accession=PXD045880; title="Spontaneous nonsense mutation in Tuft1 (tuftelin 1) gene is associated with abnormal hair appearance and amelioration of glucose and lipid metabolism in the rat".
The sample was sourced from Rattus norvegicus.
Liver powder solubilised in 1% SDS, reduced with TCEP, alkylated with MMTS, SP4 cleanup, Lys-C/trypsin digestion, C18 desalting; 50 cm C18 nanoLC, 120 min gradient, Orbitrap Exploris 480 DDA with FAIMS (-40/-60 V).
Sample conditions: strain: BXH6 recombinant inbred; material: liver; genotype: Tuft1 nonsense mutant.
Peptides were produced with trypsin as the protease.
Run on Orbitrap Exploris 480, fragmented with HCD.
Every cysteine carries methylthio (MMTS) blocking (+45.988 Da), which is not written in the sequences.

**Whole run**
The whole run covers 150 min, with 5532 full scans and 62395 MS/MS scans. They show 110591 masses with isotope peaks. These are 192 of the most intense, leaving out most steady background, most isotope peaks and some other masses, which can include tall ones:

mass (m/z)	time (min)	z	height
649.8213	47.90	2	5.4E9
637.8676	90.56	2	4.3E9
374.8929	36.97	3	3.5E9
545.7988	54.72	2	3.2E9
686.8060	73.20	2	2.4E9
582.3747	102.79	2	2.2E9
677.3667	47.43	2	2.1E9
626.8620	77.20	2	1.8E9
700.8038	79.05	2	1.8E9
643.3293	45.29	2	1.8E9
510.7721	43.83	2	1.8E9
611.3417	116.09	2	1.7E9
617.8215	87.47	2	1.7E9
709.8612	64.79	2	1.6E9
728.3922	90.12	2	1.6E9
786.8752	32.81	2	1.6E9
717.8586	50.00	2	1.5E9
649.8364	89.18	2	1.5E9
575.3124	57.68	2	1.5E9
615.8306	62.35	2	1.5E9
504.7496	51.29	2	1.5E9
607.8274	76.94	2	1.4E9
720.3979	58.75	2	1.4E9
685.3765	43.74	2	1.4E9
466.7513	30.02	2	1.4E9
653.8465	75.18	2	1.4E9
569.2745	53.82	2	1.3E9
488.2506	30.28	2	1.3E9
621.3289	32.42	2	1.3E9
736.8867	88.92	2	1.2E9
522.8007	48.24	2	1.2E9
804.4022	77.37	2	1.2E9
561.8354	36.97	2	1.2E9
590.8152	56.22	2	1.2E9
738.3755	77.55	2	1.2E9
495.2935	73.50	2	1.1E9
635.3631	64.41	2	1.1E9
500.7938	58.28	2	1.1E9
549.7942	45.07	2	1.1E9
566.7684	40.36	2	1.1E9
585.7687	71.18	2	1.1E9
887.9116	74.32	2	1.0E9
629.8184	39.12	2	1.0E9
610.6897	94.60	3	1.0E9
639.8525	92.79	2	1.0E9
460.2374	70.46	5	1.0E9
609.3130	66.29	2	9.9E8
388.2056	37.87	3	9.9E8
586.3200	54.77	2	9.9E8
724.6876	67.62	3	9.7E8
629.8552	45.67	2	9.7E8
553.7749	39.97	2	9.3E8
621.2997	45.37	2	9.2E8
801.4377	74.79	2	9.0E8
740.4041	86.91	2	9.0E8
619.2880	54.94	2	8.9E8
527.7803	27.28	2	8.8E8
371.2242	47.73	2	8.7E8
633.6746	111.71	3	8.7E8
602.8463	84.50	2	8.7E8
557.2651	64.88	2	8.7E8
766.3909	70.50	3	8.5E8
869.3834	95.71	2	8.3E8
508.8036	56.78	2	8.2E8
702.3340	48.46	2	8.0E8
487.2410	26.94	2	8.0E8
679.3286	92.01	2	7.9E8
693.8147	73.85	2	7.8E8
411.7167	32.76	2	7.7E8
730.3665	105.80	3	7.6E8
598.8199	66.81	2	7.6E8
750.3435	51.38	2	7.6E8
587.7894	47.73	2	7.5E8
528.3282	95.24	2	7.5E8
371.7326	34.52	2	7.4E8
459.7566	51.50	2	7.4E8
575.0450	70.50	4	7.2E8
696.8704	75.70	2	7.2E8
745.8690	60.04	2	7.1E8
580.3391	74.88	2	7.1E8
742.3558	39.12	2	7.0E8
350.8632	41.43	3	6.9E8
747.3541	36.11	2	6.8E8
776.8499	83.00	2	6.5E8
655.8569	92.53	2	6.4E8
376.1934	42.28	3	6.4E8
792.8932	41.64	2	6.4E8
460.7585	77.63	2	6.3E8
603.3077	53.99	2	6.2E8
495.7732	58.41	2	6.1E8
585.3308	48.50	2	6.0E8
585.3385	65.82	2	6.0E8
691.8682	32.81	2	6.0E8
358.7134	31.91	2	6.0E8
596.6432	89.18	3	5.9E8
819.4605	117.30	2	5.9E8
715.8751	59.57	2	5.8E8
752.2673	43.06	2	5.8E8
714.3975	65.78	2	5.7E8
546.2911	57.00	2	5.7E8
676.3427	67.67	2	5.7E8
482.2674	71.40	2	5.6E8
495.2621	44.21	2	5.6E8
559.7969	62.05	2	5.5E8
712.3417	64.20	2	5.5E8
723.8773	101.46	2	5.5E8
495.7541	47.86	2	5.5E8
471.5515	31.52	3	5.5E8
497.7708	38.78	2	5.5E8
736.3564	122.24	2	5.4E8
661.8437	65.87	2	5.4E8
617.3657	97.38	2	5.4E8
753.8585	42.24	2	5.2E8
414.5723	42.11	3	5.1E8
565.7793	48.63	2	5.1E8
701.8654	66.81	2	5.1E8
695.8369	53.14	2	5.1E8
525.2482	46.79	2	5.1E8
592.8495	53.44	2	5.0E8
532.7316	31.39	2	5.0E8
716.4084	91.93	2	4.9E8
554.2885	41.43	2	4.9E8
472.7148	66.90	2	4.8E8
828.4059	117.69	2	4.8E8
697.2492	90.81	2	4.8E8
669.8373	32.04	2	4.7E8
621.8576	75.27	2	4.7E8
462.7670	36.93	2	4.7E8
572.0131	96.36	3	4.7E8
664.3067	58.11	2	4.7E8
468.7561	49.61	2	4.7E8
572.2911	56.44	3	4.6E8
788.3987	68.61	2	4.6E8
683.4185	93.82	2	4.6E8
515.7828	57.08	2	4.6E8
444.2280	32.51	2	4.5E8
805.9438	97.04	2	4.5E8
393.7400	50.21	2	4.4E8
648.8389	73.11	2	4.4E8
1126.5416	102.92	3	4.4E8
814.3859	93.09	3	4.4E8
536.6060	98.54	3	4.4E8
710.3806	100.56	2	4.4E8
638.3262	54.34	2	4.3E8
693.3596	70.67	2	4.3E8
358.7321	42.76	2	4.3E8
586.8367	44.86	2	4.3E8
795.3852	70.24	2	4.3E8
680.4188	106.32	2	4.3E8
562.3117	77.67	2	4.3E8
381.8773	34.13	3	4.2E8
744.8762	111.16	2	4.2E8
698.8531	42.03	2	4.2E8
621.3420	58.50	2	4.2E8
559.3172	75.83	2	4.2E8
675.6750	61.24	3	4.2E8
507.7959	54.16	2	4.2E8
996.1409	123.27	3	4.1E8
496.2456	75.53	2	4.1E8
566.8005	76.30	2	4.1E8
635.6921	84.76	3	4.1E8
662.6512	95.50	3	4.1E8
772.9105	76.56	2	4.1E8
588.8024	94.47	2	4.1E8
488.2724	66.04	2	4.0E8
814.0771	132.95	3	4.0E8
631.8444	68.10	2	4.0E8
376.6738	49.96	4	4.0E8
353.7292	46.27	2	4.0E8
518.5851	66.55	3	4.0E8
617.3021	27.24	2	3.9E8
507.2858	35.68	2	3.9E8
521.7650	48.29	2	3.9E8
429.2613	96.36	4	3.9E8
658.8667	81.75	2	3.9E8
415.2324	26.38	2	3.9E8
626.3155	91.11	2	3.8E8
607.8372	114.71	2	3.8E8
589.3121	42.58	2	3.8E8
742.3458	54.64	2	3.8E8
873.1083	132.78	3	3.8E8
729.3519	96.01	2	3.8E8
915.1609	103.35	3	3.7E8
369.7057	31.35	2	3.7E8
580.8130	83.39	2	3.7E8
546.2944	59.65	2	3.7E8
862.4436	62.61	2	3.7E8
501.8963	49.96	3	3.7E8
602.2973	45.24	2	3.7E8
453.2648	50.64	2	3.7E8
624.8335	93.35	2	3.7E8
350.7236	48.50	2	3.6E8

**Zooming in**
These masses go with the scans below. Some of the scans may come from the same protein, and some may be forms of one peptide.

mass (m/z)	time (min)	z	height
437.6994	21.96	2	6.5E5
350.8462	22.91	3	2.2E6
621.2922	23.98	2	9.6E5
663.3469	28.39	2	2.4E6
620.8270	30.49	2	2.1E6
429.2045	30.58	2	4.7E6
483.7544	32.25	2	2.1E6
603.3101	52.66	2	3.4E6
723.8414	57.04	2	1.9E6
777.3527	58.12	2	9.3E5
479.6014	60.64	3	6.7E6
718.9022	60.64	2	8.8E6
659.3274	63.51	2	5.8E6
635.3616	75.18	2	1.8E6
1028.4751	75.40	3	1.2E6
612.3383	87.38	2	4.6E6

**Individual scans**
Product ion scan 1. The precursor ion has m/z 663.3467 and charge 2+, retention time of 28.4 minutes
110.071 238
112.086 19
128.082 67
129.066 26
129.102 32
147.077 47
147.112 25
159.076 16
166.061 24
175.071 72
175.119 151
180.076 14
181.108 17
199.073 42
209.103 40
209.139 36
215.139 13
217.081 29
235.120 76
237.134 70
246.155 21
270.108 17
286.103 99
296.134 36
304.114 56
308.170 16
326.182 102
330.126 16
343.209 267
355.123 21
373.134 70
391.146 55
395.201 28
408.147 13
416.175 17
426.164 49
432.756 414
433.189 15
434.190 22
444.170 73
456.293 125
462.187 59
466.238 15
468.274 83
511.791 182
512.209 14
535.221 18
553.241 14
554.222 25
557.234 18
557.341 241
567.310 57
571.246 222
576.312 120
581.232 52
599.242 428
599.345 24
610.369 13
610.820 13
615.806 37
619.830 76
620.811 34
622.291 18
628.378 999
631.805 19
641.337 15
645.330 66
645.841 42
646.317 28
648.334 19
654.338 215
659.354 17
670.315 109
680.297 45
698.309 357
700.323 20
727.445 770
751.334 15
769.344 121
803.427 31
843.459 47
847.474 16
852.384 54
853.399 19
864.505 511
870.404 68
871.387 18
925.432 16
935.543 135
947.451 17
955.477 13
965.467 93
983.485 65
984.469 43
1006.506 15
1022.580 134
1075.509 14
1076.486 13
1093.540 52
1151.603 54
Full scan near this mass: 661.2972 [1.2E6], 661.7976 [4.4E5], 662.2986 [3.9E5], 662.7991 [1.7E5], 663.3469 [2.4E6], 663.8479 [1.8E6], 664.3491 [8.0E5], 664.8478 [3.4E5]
Top candidate: SSESAHVATLPAR - 99%
Source protein: Spectrin beta chain, non-erythrocytic 2 (Sptbn2, Q9QWN8)
Annotation: 110.071 (imm(H)), 112.086 (imm(R-NH3)), 147.077 (a2), 159.076 (int SA), 175.071 (b2), 175.119 (y1), 181.108 (int AH-CO), 199.073 (int SE-H2O), 209.103 (int AH), 209.139 (int HV-CO), 215.139 (int TL), 217.081 (int SE), 237.134 (int HV), 246.155 (y2), 286.103 (b3-H2O), 296.134 (int SAH), 304.114 (b3), 308.170 (int AHV), 326.182 (y3-NH3), 343.209 (y3), 373.134 (b4-H2O), 391.146 (b4), 395.201 (int SAHV), 432.756 (y8++), 434.190 (a5), 444.170 (b5-H2O), 456.293 (y4), 462.187 (b5), 468.274 (y9++), 511.791 (y10++), 557.341 (y5), 567.310 (y11-H2O++), 571.246 (a6), 576.312 (y11++), 581.232 (b6-H2O), 599.242 (b6), 610.369 (y6-H2O), 610.820 (y12-H2O++), 619.830 (y12++), 628.378 (y6), 654.338 (prec-H2O++), 670.315 (a7), 680.297 (b7-H2O), 698.309 (b7), 727.445 (y7), 751.334 (b8-H2O), 769.344 (b8), 847.474 (y8-NH3), 852.384 (b9-H2O), 864.505 (y8), 935.543 (y9), 965.467 (b10-H2O), 983.485 (b10), 1022.580 (y10)

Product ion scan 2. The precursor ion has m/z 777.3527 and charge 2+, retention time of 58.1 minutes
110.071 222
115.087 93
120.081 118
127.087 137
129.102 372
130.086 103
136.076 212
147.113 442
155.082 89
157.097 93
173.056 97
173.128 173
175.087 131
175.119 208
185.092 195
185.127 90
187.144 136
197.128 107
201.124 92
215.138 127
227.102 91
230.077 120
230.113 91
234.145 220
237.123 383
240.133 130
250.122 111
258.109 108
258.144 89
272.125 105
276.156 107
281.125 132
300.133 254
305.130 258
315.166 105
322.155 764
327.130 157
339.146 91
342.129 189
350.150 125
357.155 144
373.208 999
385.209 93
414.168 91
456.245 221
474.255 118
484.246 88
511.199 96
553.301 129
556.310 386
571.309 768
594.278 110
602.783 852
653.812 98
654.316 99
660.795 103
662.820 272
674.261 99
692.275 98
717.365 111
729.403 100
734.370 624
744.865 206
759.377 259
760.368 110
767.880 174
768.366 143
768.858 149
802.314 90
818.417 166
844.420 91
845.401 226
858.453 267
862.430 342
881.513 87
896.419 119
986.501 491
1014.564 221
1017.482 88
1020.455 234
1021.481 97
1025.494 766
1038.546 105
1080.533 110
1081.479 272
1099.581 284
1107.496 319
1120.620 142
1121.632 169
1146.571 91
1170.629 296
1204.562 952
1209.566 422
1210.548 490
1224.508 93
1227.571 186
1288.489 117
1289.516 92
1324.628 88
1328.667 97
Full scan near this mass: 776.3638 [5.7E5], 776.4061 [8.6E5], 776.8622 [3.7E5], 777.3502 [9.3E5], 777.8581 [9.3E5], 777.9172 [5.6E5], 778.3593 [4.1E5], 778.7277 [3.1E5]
Top candidate: WYPSSDTAQQGWK - 99%
Source protein: RNA binding protein, mRNA processing factor 2 (Rbpms2, B5DFF2)
Annotation: 129.102 (y1-H2O), 130.086 (y1-NH3), 136.076 (imm(Y)), 147.113 (y1), 272.125 (int PSS), 322.155 (a2), 350.150 (b2), 594.278 (y11-NH3++), 602.783 (y11++), 717.365 (y6), 818.417 (y7), 1020.455 (y9), 1107.496 (y10), 1204.562 (y11)

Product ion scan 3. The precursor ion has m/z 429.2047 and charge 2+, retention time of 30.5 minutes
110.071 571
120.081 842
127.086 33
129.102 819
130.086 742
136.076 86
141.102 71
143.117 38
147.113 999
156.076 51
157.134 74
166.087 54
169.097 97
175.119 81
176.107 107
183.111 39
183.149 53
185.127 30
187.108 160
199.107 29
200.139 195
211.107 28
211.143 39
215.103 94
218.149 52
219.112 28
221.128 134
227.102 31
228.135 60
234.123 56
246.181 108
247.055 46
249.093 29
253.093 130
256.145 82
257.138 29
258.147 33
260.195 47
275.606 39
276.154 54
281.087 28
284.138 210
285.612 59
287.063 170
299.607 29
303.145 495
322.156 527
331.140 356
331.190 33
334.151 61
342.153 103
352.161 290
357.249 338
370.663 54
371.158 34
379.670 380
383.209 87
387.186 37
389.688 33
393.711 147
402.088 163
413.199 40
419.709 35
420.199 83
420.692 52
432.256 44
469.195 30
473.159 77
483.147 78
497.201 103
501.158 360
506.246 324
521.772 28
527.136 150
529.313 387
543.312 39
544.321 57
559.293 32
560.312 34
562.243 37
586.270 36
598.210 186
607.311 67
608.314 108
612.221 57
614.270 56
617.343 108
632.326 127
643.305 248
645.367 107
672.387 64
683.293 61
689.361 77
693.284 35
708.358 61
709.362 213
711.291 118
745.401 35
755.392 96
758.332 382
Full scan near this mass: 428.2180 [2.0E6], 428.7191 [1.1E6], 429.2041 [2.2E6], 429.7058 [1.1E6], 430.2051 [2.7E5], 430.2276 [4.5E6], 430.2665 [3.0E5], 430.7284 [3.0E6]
Top candidate: VDHCPIK - 99%
Source protein: peptidylprolyl isomerase (Fkbp2, D3ZZR9)
Annotation: 110.071 (imm(H)), 129.102 (y1-H2O), 130.086 (y1-NH3), 147.113 (y1), 183.149 (int PI-CO), 187.108 (a2), 211.143 (int PI), 215.103 (b2), 247.055 (int CP), 253.093 (int DH), 260.195 (y2), 287.063 (int HC), 299.607 (b5++), 322.156 (y5++), 334.151 (b3-H2O), 352.161 (b3), 357.249 (y3), 370.663 (y6-H2O++), 371.158 (y6-NH3++), 379.670 (y6++), 402.088 (int DHC), 420.199 (prec-H2O++), 420.692 (prec-NH3++), 483.147 (b4-H2O), 497.201 (int HCPI), 501.158 (b4), 506.246 (y4), 598.210 (b5), 643.305 (y5), 693.284 (b6-H2O), 711.291 (b6), 758.332 (y6)

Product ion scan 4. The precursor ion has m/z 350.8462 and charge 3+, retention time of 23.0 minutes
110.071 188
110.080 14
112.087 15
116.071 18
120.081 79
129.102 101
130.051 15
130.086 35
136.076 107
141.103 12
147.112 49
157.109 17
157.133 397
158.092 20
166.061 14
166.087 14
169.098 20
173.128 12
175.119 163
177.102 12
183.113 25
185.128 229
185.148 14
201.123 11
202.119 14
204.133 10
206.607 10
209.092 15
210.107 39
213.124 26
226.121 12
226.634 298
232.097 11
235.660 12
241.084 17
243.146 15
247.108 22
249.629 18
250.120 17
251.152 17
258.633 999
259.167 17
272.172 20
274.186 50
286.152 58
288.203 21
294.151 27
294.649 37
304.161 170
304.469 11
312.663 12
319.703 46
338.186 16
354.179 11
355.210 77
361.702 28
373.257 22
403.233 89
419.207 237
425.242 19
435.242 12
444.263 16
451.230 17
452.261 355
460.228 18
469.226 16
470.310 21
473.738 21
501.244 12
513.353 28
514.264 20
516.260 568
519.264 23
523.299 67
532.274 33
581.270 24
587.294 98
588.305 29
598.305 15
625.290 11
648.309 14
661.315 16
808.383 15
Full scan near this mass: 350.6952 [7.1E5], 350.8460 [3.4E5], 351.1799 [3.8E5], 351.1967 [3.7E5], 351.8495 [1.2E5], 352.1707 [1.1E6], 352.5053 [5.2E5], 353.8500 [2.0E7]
Top candidate: NKFEEVER - 90%
Source protein: Glucosidase 2 subunit beta (Prkcsh, F7EM53)
Annotation: 112.087 (imm(R-NH3)), 120.081 (imm(F)), 157.109 (y1-H2O), 158.092 (y1-NH3), 175.119 (y1), 202.119 (y3++), 226.121 (b2-NH3), 243.146 (b2), 286.152 (y2-H2O), 304.161 (y2), 403.233 (y3), 460.228 (y7-NH3++), 501.244 (b4-H2O), 514.264 (y4-H2O), 519.264 (b4), 532.274 (y4), 648.309 (b5), 661.315 (y5), 808.383 (y6)

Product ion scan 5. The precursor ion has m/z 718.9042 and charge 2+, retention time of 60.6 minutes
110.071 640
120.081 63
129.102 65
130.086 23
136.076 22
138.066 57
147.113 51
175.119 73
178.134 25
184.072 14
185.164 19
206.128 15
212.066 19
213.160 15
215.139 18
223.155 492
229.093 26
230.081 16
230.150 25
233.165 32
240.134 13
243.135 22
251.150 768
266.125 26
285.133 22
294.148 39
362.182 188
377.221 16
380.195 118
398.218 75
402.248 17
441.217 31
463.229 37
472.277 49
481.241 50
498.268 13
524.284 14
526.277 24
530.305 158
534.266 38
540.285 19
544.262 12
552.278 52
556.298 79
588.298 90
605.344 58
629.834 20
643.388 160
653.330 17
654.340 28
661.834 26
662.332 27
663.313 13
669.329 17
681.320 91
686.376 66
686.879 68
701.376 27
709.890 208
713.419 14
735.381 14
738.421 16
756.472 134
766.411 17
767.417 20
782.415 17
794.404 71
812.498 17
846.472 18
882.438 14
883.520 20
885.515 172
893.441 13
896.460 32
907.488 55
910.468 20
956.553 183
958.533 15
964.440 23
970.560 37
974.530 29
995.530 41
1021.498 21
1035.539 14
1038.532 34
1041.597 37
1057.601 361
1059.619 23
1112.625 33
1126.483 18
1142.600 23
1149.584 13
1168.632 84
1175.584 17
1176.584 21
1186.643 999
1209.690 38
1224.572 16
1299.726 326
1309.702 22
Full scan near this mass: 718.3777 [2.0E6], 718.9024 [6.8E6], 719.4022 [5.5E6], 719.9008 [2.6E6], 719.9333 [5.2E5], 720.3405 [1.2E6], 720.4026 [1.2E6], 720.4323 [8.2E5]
Top candidate: HLETAEILGANIR - 90%
Source protein: Hydroxyacid-oxoacid transhydrogenase, mitochondrial (Adhfe1, Q4QQW3)
Annotation: 110.071 (imm(H)), 175.119 (y1), 215.139 (int LE-CO), 223.155 (a2), 243.135 (int LE), 251.150 (b2), 362.182 (b3-H2O), 380.195 (b3), 402.248 (y3), 463.229 (b4-H2O), 481.241 (b4), 524.284 (a5), 530.305 (y5), 534.266 (b5-H2O), 552.278 (b5), 643.388 (y6), 663.313 (b6-H2O), 681.320 (b6), 709.890 (prec-H2O++), 756.472 (y7), 766.411 (a7), 794.404 (b7), 885.515 (y8), 907.488 (b8), 956.553 (y9), 1035.539 (b10), 1057.601 (y10), 1149.584 (b11), 1168.632 (y11-H2O), 1186.643 (y11), 1299.726 (y12)

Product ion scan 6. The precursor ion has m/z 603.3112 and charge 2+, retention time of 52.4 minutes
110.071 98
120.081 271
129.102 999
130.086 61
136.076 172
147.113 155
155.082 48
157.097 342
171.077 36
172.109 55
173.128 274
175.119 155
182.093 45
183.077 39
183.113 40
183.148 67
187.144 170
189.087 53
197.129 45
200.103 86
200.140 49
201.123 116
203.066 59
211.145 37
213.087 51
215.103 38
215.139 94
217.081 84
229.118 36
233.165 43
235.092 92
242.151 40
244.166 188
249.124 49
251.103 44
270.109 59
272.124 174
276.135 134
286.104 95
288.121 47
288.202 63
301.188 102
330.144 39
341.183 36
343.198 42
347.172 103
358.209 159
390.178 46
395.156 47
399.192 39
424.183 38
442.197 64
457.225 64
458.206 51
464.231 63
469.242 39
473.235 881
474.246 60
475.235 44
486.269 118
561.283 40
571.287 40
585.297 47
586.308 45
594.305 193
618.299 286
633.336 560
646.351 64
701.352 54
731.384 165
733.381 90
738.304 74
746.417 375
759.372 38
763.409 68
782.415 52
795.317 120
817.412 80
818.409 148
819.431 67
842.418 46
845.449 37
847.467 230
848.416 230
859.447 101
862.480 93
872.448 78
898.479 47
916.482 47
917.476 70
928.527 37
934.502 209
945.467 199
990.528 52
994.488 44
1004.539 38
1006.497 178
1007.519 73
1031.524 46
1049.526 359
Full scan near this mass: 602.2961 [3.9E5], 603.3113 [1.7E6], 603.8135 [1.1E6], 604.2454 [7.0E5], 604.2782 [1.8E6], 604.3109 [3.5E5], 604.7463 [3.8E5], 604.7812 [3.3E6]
Top candidate: GVDSTIFQNPK - 99%
Source protein: Activating signal cointegrator 1 complex subunit 1 (Ascc1, G3V619)
Annotation: 120.081 (imm(F)), 129.102 (a2), 130.086 (y1-NH3), 147.113 (y1), 157.097 (b2), 171.077 (int ST-H2O), 187.144 (int TI-CO), 189.087 (int ST), 197.129 (int TI-H2O), 203.066 (int DS), 215.103 (int VD), 215.139 (int TI), 244.166 (y2), 272.124 (b3), 276.135 (int FQ), 341.183 (y3-NH3), 358.209 (y3), 390.178 (int FQN), 442.197 (b5-H2O), 469.242 (y4-NH3), 486.269 (y4), 594.305 (prec-H2O++), 633.336 (y5), 746.417 (y6), 847.467 (y7), 848.416 (b8), 916.482 (y8-H2O), 917.476 (y8-NH3), 934.502 (y8), 1031.524 (y9-H2O), 1049.526 (y9)

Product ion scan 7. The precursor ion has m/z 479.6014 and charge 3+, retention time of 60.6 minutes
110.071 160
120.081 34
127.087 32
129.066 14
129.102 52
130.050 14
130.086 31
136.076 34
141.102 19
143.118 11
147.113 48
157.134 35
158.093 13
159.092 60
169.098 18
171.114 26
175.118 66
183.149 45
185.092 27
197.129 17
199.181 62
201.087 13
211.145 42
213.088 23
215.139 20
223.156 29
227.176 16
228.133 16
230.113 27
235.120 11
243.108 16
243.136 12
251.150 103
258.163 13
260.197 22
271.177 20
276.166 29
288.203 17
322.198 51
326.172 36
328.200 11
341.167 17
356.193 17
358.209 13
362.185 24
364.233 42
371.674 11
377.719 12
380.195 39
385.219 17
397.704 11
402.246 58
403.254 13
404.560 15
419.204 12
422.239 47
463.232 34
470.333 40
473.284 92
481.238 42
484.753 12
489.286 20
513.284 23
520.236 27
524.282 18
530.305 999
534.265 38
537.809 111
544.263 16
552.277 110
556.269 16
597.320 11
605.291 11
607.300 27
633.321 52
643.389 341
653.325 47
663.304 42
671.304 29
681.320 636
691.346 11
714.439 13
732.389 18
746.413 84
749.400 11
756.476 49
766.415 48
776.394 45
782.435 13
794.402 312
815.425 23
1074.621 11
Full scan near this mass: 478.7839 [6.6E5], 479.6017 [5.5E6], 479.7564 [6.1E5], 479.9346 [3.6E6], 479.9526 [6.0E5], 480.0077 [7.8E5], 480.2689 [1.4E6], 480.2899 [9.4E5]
The same neutral mass as scan 5, in a different charge state and at about the same time. The peaks in common include scan 5's b5, b6, b7, y1, y3, y5, y6 and y7.
Top candidate: HLETAEILGANIR - 99%
Source protein: Hydroxyacid-oxoacid transhydrogenase, mitochondrial (Adhfe1, Q4QQW3)
Annotation: 110.071 (imm(H)), 129.066 (int GA), 143.118 (int LG-CO), 158.093 (y1-NH3), 171.114 (int LG), 175.118 (y1), 199.181 (int IL-CO), 201.087 (int AE), 215.139 (int LE-CO), 223.156 (a2), 227.176 (int IL), 228.133 (int NI), 243.108 (int GAN), 243.136 (int LE), 251.150 (b2), 271.177 (y2-NH3), 288.203 (y2), 322.198 (y6++), 341.167 (b6++), 356.193 (int LGAN), 362.185 (b3-H2O), 380.195 (b3), 385.219 (y3-NH3), 397.704 (b7++), 402.246 (y3), 463.232 (b4-H2O), 473.284 (y4), 481.238 (b4), 513.284 (y5-NH3), 524.282 (a5), 530.305 (y5), 534.265 (b5-H2O), 552.277 (b5), 643.389 (y6), 653.325 (a6), 663.304 (b6-H2O), 681.320 (b6), 756.476 (y7), 766.415 (a7), 776.394 (b7-H2O), 794.402 (b7)

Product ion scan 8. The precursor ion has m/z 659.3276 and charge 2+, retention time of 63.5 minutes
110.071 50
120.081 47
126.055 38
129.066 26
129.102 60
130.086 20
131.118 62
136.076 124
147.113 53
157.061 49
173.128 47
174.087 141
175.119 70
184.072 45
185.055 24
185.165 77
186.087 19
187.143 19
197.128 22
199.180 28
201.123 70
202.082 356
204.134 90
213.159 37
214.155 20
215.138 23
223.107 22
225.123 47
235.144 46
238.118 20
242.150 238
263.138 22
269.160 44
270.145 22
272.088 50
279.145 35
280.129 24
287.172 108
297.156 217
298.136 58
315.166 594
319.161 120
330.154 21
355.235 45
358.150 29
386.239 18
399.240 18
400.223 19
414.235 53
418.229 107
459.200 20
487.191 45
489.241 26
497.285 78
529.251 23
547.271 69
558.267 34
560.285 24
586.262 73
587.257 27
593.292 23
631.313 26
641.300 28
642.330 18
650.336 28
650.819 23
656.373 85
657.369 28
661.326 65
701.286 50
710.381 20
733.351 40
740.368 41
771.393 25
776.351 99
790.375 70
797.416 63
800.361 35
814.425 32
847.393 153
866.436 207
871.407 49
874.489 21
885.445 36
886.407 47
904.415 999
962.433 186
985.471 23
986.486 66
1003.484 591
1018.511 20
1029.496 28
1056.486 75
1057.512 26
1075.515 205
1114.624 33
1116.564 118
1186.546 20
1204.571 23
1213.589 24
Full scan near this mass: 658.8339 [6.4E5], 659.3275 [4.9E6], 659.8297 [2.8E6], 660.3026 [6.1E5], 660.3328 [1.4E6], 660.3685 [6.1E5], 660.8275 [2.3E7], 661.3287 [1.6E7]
Top candidate: NSLVGGGWEVDGK - 99%
Source protein: Starch-binding domain-containing protein 1 (Stbd1, Q5FVN1)
Annotation: 129.102 (y1-H2O), 130.086 (y1-NH3), 147.113 (y1), 173.128 (int SL-CO), 174.087 (a2), 184.072 (b2-H2O), 185.055 (b2-NH3), 185.165 (int LV-CO), 201.123 (int SL), 202.082 (b2), 204.134 (y2), 213.159 (int LV), 287.172 (a3), 297.156 (b3-H2O), 298.136 (b3-NH3), 315.166 (b3), 319.161 (y3), 358.150 (int GGGW), 386.239 (a4), 400.223 (y4-H2O), 414.235 (b4), 418.229 (y4), 547.271 (y5), 733.351 (y6), 790.375 (y7), 847.393 (y8), 886.407 (y9-H2O), 904.415 (y9), 985.471 (y10-H2O), 1003.484 (y10), 1116.564 (y11)
Another precursor seems to contribute: LQIWDTAGQER (2+, m/z 658.83): 175.119 (y1), 242.150 (b2), 355.235 (b3), 489.241 (y4), 661.326 (y6), 776.351 (y7), 885.445 (b8), 962.433 (y8), 1075.515 (y9)

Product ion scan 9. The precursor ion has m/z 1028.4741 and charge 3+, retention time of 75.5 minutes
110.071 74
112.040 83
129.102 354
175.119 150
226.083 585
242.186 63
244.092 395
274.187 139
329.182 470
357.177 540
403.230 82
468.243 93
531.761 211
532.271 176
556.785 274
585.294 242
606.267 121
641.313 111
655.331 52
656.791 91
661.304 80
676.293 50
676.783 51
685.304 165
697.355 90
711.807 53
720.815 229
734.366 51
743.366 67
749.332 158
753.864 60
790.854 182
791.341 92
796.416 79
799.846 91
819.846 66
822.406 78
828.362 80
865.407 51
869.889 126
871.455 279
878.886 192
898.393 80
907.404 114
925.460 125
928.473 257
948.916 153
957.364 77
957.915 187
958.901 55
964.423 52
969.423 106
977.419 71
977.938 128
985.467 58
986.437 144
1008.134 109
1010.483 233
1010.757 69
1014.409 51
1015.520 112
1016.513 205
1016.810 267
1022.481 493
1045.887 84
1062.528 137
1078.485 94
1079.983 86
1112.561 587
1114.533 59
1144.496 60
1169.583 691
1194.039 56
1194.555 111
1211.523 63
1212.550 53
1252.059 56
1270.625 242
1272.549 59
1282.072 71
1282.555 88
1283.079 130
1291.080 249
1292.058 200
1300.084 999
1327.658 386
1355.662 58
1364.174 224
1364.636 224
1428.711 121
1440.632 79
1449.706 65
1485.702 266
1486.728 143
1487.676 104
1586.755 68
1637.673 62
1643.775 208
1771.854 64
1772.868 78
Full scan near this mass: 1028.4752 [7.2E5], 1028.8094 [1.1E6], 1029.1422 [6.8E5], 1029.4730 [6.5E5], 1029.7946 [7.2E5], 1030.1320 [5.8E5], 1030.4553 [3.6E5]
Top candidate: [+42.0106]-SNLKPDVEHCTGAGTGTGTGPSGPLEEEVR - 99%
Source protein: RNA binding protein, mRNA processing factor 2 (Rbpms2, B5DFF2)
Annotation: 110.071 (imm(H)), 175.119 (y1), 226.083 (b2-H2O), 242.186 (int LK), 244.092 (b2), 274.187 (y2), 329.182 (a3), 357.177 (b3), 403.230 (y3), 468.243 (b4-NH3), 531.761 (b9++), 532.271 (y4), 556.785 (y10++), 585.294 (y11++), 606.267 (b10++), 655.331 (y13-H2O++), 656.791 (b11++), 661.304 (y5), 676.293 (b12-H2O++), 676.783 (b12-NH3++), 685.304 (b12++), 697.355 (b6), 711.807 (b13-H2O++), 720.815 (b13++), 734.366 (y15-H2O++), 743.366 (y15++), 749.332 (b14++), 790.854 (b15-H2O++), 791.341 (b15-NH3++), 796.416 (b7), 799.846 (b15++), 819.846 (b16-NH3++), 822.406 (y17++), 828.362 (b16++), 869.889 (b17-H2O++), 871.455 (y7), 878.886 (b17++), 898.393 (b18-H2O++), 907.404 (b18++), 925.460 (b8), 928.473 (y8), 948.916 (b19-H2O++), 957.915 (b19++), 977.419 (b20-H2O++), 985.467 (y29+++), 986.437 (b20++), 1015.520 (y9), 1022.481 (prec-H2O+++), 1062.528 (b9), 1078.485 (b22++), 1079.983 (y22++), 1112.561 (y10), 1144.496 (y23++), 1169.583 (y11), 1194.039 (y24++), 1211.523 (b10), 1270.625 (y12), 1291.080 (y26-H2O++), 1300.084 (y26++), 1327.658 (y13), 1428.711 (y14), 1440.632 (b13), 1485.702 (y15), 1586.755 (y16), 1637.673 (b16-H2O), 1643.775 (y17), 1771.854 (y19), 1772.868 (y19 isotope)

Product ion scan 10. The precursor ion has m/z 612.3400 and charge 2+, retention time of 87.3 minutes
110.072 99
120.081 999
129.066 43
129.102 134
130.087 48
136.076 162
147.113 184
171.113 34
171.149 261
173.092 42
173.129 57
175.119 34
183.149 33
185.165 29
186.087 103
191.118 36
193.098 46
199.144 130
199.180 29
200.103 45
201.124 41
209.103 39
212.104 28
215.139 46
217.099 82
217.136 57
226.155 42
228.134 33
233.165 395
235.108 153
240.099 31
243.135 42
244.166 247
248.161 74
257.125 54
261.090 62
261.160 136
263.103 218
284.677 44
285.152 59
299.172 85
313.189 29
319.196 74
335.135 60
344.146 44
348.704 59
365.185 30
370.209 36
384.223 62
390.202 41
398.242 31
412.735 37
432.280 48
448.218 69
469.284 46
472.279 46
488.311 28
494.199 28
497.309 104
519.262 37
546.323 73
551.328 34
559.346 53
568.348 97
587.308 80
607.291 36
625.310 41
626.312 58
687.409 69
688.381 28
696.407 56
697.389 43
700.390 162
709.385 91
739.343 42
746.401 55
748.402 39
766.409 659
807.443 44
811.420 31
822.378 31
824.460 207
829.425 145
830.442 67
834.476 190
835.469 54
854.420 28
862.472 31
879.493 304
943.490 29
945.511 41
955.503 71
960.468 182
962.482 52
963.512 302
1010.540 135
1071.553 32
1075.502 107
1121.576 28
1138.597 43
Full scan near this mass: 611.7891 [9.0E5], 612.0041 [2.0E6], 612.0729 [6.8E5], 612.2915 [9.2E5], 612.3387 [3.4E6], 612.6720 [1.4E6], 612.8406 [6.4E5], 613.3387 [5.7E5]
Top candidate: FLEFQAEVLK - 99%
Source protein: Activating signal cointegrator 1 complex subunit 1 (Ascc1, G3V619)
Annotation: 120.081 (imm(F)), 129.102 (y1-H2O), 130.087 (y1-NH3), 147.113 (y1), 233.165 (a2), 261.160 (b2), 390.202 (b3), 488.311 (y4), 519.262 (b4-H2O), 559.346 (y5), 687.409 (y6), 834.476 (y7), 945.511 (y8-H2O), 963.512 (y8)
Another precursor seems to contribute: FDMELDDLPK (2+, m/z 611.79): 244.166 (y2), 263.103 (b2), 472.279 (y4), 587.308 (y5), 700.390 (y6), 960.468 (y8), 1075.502 (y9)

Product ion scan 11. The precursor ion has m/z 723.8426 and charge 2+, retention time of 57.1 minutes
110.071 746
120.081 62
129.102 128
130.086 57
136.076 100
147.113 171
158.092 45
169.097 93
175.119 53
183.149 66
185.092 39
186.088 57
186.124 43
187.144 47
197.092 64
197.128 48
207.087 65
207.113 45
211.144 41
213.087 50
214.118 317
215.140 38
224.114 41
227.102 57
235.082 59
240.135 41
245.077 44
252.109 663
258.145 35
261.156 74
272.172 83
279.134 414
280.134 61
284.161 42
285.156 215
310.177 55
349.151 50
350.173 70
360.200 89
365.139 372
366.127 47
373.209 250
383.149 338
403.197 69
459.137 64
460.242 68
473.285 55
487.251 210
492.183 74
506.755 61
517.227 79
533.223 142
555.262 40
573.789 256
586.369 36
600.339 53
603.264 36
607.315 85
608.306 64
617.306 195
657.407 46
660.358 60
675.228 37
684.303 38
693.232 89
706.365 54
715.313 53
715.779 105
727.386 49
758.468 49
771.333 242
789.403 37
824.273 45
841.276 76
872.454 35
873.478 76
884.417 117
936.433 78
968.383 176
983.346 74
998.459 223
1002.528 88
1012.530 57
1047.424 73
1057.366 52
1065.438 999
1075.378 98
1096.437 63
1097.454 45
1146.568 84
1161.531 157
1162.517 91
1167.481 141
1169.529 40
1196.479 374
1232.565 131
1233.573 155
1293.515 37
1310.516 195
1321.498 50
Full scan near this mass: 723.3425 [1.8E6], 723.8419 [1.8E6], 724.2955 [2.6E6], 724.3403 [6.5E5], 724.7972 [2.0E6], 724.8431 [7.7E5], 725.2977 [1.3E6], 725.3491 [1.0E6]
Top candidate: VNAYNISENMYK picked at isotope +1 - 90%
Annotation: 129.102 (y1-H2O), 130.086 (y1-NH3), 136.076 (imm(Y)), 147.113 (y1), 186.124 (a2), 197.092 (b2-NH3), 214.118 (b2), 285.156 (b3), 310.177 (y2), 555.262 (y4), 684.303 (y5), 771.333 (y6), 884.417 (y7), 998.459 (y8), 1161.531 (y9), 1232.565 (y10), 1233.573 (y10 isotope)
Another precursor seems to contribute: HNMPPCDFSPEK (2+, m/z 724.30): 252.109 (b2), 373.209 (y3), 383.149 (b3), 460.242 (y4), 841.276 (b7), 968.383 (y8), 1065.438 (y9), 1075.378 (b9), 1196.479 (y10), 1310.516 (y11)

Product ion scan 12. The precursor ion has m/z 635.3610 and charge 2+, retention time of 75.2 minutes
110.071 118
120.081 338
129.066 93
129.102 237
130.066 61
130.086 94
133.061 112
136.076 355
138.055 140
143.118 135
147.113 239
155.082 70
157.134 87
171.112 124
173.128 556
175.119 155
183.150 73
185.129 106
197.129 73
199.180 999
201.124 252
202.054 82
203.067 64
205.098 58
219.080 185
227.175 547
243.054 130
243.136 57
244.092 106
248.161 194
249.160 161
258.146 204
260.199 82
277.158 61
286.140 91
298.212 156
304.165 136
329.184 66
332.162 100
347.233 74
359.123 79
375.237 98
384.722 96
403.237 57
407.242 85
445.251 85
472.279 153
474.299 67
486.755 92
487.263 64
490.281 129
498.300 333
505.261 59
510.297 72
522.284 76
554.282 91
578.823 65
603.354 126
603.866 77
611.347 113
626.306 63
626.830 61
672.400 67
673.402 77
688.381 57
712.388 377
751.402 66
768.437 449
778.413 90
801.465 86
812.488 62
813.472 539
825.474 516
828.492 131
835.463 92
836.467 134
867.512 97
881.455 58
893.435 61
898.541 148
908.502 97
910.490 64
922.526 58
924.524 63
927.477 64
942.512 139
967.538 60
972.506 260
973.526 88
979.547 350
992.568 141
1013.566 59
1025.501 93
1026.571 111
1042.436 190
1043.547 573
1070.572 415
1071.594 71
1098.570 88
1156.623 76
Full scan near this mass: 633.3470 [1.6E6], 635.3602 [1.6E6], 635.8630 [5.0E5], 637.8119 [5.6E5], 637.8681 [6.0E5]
Top candidate: LLAM[+15.9949]LTTYVTK - 99%
Source protein: Similar to human chromosome 19 open reading frame 12 (C1h19orf12, D3ZWS2)
Annotation: 129.102 (y1-H2O), 130.086 (y1-NH3), 136.076 (imm(Y)), 147.113 (y1), 199.180 (a2), 227.175 (b2), 248.161 (y2), 298.212 (b3), 332.162 (int LAM[+15.9949]), 347.233 (y3), 445.251 (b4), 486.755 (y8++), 490.281 (y9-CH4SO++), 510.297 (y4), 522.284 (y9++), 578.823 (y10++), 611.347 (y5), 712.388 (y6), 825.474 (y7), 972.506 (y8), 979.547 (y9-CH4SO), 1043.547 (y9), 1156.623 (y10)
Another precursor seems to contribute: SLGAEPLEVDLK (2+, m/z 635.85): 201.124 (b2), 258.146 (b3), 260.199 (y2), 329.184 (b4), 813.472 (y7), 942.512 (y8), 1070.572 (y10)

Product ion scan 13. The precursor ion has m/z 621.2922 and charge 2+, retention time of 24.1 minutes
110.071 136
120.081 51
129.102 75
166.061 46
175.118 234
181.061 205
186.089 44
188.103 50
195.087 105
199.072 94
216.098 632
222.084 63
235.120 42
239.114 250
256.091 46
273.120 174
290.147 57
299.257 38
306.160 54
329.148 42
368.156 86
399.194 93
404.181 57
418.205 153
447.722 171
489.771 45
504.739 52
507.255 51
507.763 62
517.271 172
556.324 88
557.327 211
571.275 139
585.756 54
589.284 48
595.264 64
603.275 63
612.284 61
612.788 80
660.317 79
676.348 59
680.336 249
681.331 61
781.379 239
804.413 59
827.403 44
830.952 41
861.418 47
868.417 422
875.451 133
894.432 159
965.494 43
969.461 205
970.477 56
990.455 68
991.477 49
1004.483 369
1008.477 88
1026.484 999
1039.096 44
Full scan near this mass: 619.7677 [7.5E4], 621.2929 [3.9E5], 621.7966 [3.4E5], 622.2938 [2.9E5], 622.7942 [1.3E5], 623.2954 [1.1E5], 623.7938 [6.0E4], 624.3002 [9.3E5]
Top candidate: SQGTSTYVQDR - 99%
Source protein: Cordon-bleu WH2 repeat protein-like 1 (Cobll1, A0ABK0LX00)
Annotation: 175.118 (y1), 186.089 (int QG), 188.103 (a2), 199.072 (b2-NH3), 216.098 (b2), 256.091 (b3-NH3), 273.120 (b3), 290.147 (y2), 418.205 (y3), 504.739 (y9-H2O++), 517.271 (y4), 612.284 (prec-H2O++), 612.788 (prec-H2O++ isotope), 680.336 (y5), 781.379 (y6), 868.417 (y7), 969.461 (y8), 1008.477 (y9-H2O), 1026.484 (y9)

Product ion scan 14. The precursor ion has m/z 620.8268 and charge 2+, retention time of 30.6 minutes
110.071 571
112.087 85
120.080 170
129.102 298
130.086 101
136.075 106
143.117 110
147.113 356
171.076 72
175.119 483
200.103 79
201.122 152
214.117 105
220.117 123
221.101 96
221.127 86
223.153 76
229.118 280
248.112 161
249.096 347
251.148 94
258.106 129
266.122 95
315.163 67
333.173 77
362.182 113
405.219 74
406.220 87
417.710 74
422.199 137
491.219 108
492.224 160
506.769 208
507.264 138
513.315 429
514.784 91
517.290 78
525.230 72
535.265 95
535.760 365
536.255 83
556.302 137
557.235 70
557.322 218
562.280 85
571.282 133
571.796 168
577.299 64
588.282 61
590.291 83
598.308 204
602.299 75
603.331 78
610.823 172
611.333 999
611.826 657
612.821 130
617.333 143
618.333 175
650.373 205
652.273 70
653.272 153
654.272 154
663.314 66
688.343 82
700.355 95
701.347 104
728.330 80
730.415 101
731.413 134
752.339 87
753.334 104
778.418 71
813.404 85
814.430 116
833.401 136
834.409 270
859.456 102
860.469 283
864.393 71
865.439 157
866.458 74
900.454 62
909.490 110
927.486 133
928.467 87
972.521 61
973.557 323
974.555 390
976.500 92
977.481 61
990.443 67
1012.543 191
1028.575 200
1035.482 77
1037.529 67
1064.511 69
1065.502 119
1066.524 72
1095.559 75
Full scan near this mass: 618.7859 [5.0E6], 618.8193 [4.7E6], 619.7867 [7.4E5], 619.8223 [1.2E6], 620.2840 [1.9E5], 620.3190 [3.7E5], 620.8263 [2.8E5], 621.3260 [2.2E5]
Top candidate: VEFSQHPAAVR - 99%
Source protein: Peptide-N(4)-(N-acetyl-beta-glucosaminyl)asparagine amidase (Ngly1, Q5XI55)
Annotation: 110.071 (imm(H)), 112.087 (imm(R-NH3)), 120.080 (imm(F)), 175.119 (y1), 201.122 (a2), 229.118 (b2), 506.769 (y9++), 513.315 (y5), 562.280 (y10-H2O++), 571.282 (y10++), 611.826 (prec-H2O++), 650.373 (y6), 728.330 (b6), 778.418 (y7), 1012.543 (y9), 1066.524 (b10)

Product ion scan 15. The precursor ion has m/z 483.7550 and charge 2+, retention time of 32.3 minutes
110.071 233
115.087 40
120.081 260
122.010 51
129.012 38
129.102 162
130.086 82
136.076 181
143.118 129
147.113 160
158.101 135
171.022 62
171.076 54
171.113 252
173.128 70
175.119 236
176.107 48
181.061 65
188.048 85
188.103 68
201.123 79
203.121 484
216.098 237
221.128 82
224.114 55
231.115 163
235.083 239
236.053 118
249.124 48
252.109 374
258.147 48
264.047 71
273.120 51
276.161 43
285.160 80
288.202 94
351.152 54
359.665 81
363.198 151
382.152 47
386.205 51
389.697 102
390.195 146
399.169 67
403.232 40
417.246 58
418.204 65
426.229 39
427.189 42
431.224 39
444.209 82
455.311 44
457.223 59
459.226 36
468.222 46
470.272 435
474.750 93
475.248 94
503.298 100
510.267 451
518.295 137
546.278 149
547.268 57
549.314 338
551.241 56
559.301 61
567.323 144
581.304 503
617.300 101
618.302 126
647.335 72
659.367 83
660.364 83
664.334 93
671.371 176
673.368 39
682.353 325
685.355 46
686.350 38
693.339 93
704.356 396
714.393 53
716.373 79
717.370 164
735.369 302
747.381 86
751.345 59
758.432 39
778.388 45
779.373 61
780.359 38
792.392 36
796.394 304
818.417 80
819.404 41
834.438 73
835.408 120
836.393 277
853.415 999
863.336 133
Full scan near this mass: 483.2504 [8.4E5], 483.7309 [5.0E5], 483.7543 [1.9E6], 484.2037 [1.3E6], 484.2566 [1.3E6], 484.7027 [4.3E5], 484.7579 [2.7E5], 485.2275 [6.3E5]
Top candidate: IGNTAFSTR - 99%
Source protein: Peptide-N(4)-(N-acetyl-beta-glucosaminyl)asparagine amidase (Ngly1, Q5XI55)
Annotation: 120.081 (imm(F)), 143.118 (a2), 171.113 (b2), 175.119 (y1), 273.120 (int GNT), 363.198 (y3), 386.205 (b4), 389.697 (y7-H2O++), 418.204 (y8-H2O++), 474.750 (prec-H2O++), 475.248 (prec-H2O++ isotope), 510.267 (y4), 581.304 (y5), 682.353 (y6), 778.388 (y7-H2O), 779.373 (y7-NH3), 792.392 (b8), 796.394 (y7), 835.408 (y8-H2O), 836.393 (y8-NH3), 853.415 (y8)
Another precursor seems to contribute: ASHTAPQVLFSHR (3+, m/z 484.26): 468.222 (b5), 546.278 (y4), 659.367 (y5), 758.432 (y6)

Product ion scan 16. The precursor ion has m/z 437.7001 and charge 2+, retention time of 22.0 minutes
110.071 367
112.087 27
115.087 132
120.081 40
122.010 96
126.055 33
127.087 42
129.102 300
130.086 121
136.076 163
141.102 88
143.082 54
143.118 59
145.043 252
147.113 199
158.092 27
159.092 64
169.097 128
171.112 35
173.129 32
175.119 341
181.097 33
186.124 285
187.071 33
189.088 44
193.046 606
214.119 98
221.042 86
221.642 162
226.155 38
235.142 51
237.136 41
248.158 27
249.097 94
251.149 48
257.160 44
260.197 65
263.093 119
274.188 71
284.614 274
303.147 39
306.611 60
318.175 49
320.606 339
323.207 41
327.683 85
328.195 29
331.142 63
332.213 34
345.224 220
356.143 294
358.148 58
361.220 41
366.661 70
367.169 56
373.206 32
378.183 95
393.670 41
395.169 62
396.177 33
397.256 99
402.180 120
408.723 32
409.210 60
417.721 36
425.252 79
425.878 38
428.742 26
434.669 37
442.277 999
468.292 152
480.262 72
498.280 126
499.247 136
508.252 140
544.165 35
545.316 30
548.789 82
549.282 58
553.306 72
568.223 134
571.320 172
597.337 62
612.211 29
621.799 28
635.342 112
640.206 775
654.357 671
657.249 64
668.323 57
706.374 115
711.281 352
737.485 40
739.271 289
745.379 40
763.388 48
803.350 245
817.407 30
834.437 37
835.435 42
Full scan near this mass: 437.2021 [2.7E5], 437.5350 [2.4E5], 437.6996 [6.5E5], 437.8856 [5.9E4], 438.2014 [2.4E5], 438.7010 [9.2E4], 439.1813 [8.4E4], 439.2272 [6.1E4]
Top candidate: ACGEAHLK - 99%
Source protein: deoxyribose-phosphate aldolase (Dera, F1M1H0)
Annotation: 110.071 (imm(H)), 129.102 (y1-H2O), 130.086 (y1-NH3), 147.113 (y1), 193.046 (a2), 221.042 (b2), 260.197 (y2), 327.683 (y6++), 393.670 (y7-NH3++), 395.169 (int GEAH), 397.256 (y3), 402.180 (y7++), 468.292 (y4), 597.337 (y5), 654.357 (y6), 803.350 (y7)

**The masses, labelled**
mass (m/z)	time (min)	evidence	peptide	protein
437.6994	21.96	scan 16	ACGEAHLK	Dera
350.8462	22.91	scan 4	NKFEEVER	Prkcsh
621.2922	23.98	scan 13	SQGTSTYVQDR	Cobll1
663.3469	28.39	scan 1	SSESAHVATLPAR	Sptbn2
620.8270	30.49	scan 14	VEFSQHPAAVR	Ngly1
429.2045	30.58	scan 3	VDHCPIK	Fkbp2
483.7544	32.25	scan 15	IGNTAFSTR	Ngly1
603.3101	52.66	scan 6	GVDSTIFQNPK	Ascc1
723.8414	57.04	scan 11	VNAYNISENMYK picked at isotope +1	-
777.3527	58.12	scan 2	WYPSSDTAQQGWK	Rbpms2
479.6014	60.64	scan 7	HLETAEILGANIR	Adhfe1
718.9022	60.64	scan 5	HLETAEILGANIR	Adhfe1
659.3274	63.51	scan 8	NSLVGGGWEVDGK	Stbd1
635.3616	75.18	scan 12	LLAM[+15.9949]LTTYVTK	C1h19orf12
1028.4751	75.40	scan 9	[+42.0106]-SNLKPDVEHCTGAGTGTGTGPSGPLEEEVR	Rbpms2
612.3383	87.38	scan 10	FLEFQAEVLK	Ascc1

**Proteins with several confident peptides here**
- Scans 2 and 9: 2 peptides of RNA binding protein, mRNA processing factor 2 (Rbpms2, B5DFF2). These scans cover residues 2-31 and 193-205 of its 210 residues.
- Scans 6 and 10: 2 peptides of Activating signal cointegrator 1 complex subunit 1 (Ascc1, G3V619). These scans cover residues 236-245 and 252-262 of its 443 residues.
- Scans 14 and 15: 2 peptides of Peptide-N(4)-(N-acetyl-beta-glucosaminyl)asparagine amidase (Ngly1, Q5XI55). These scans cover residues 56-64 and 120-130 of its 651 residues.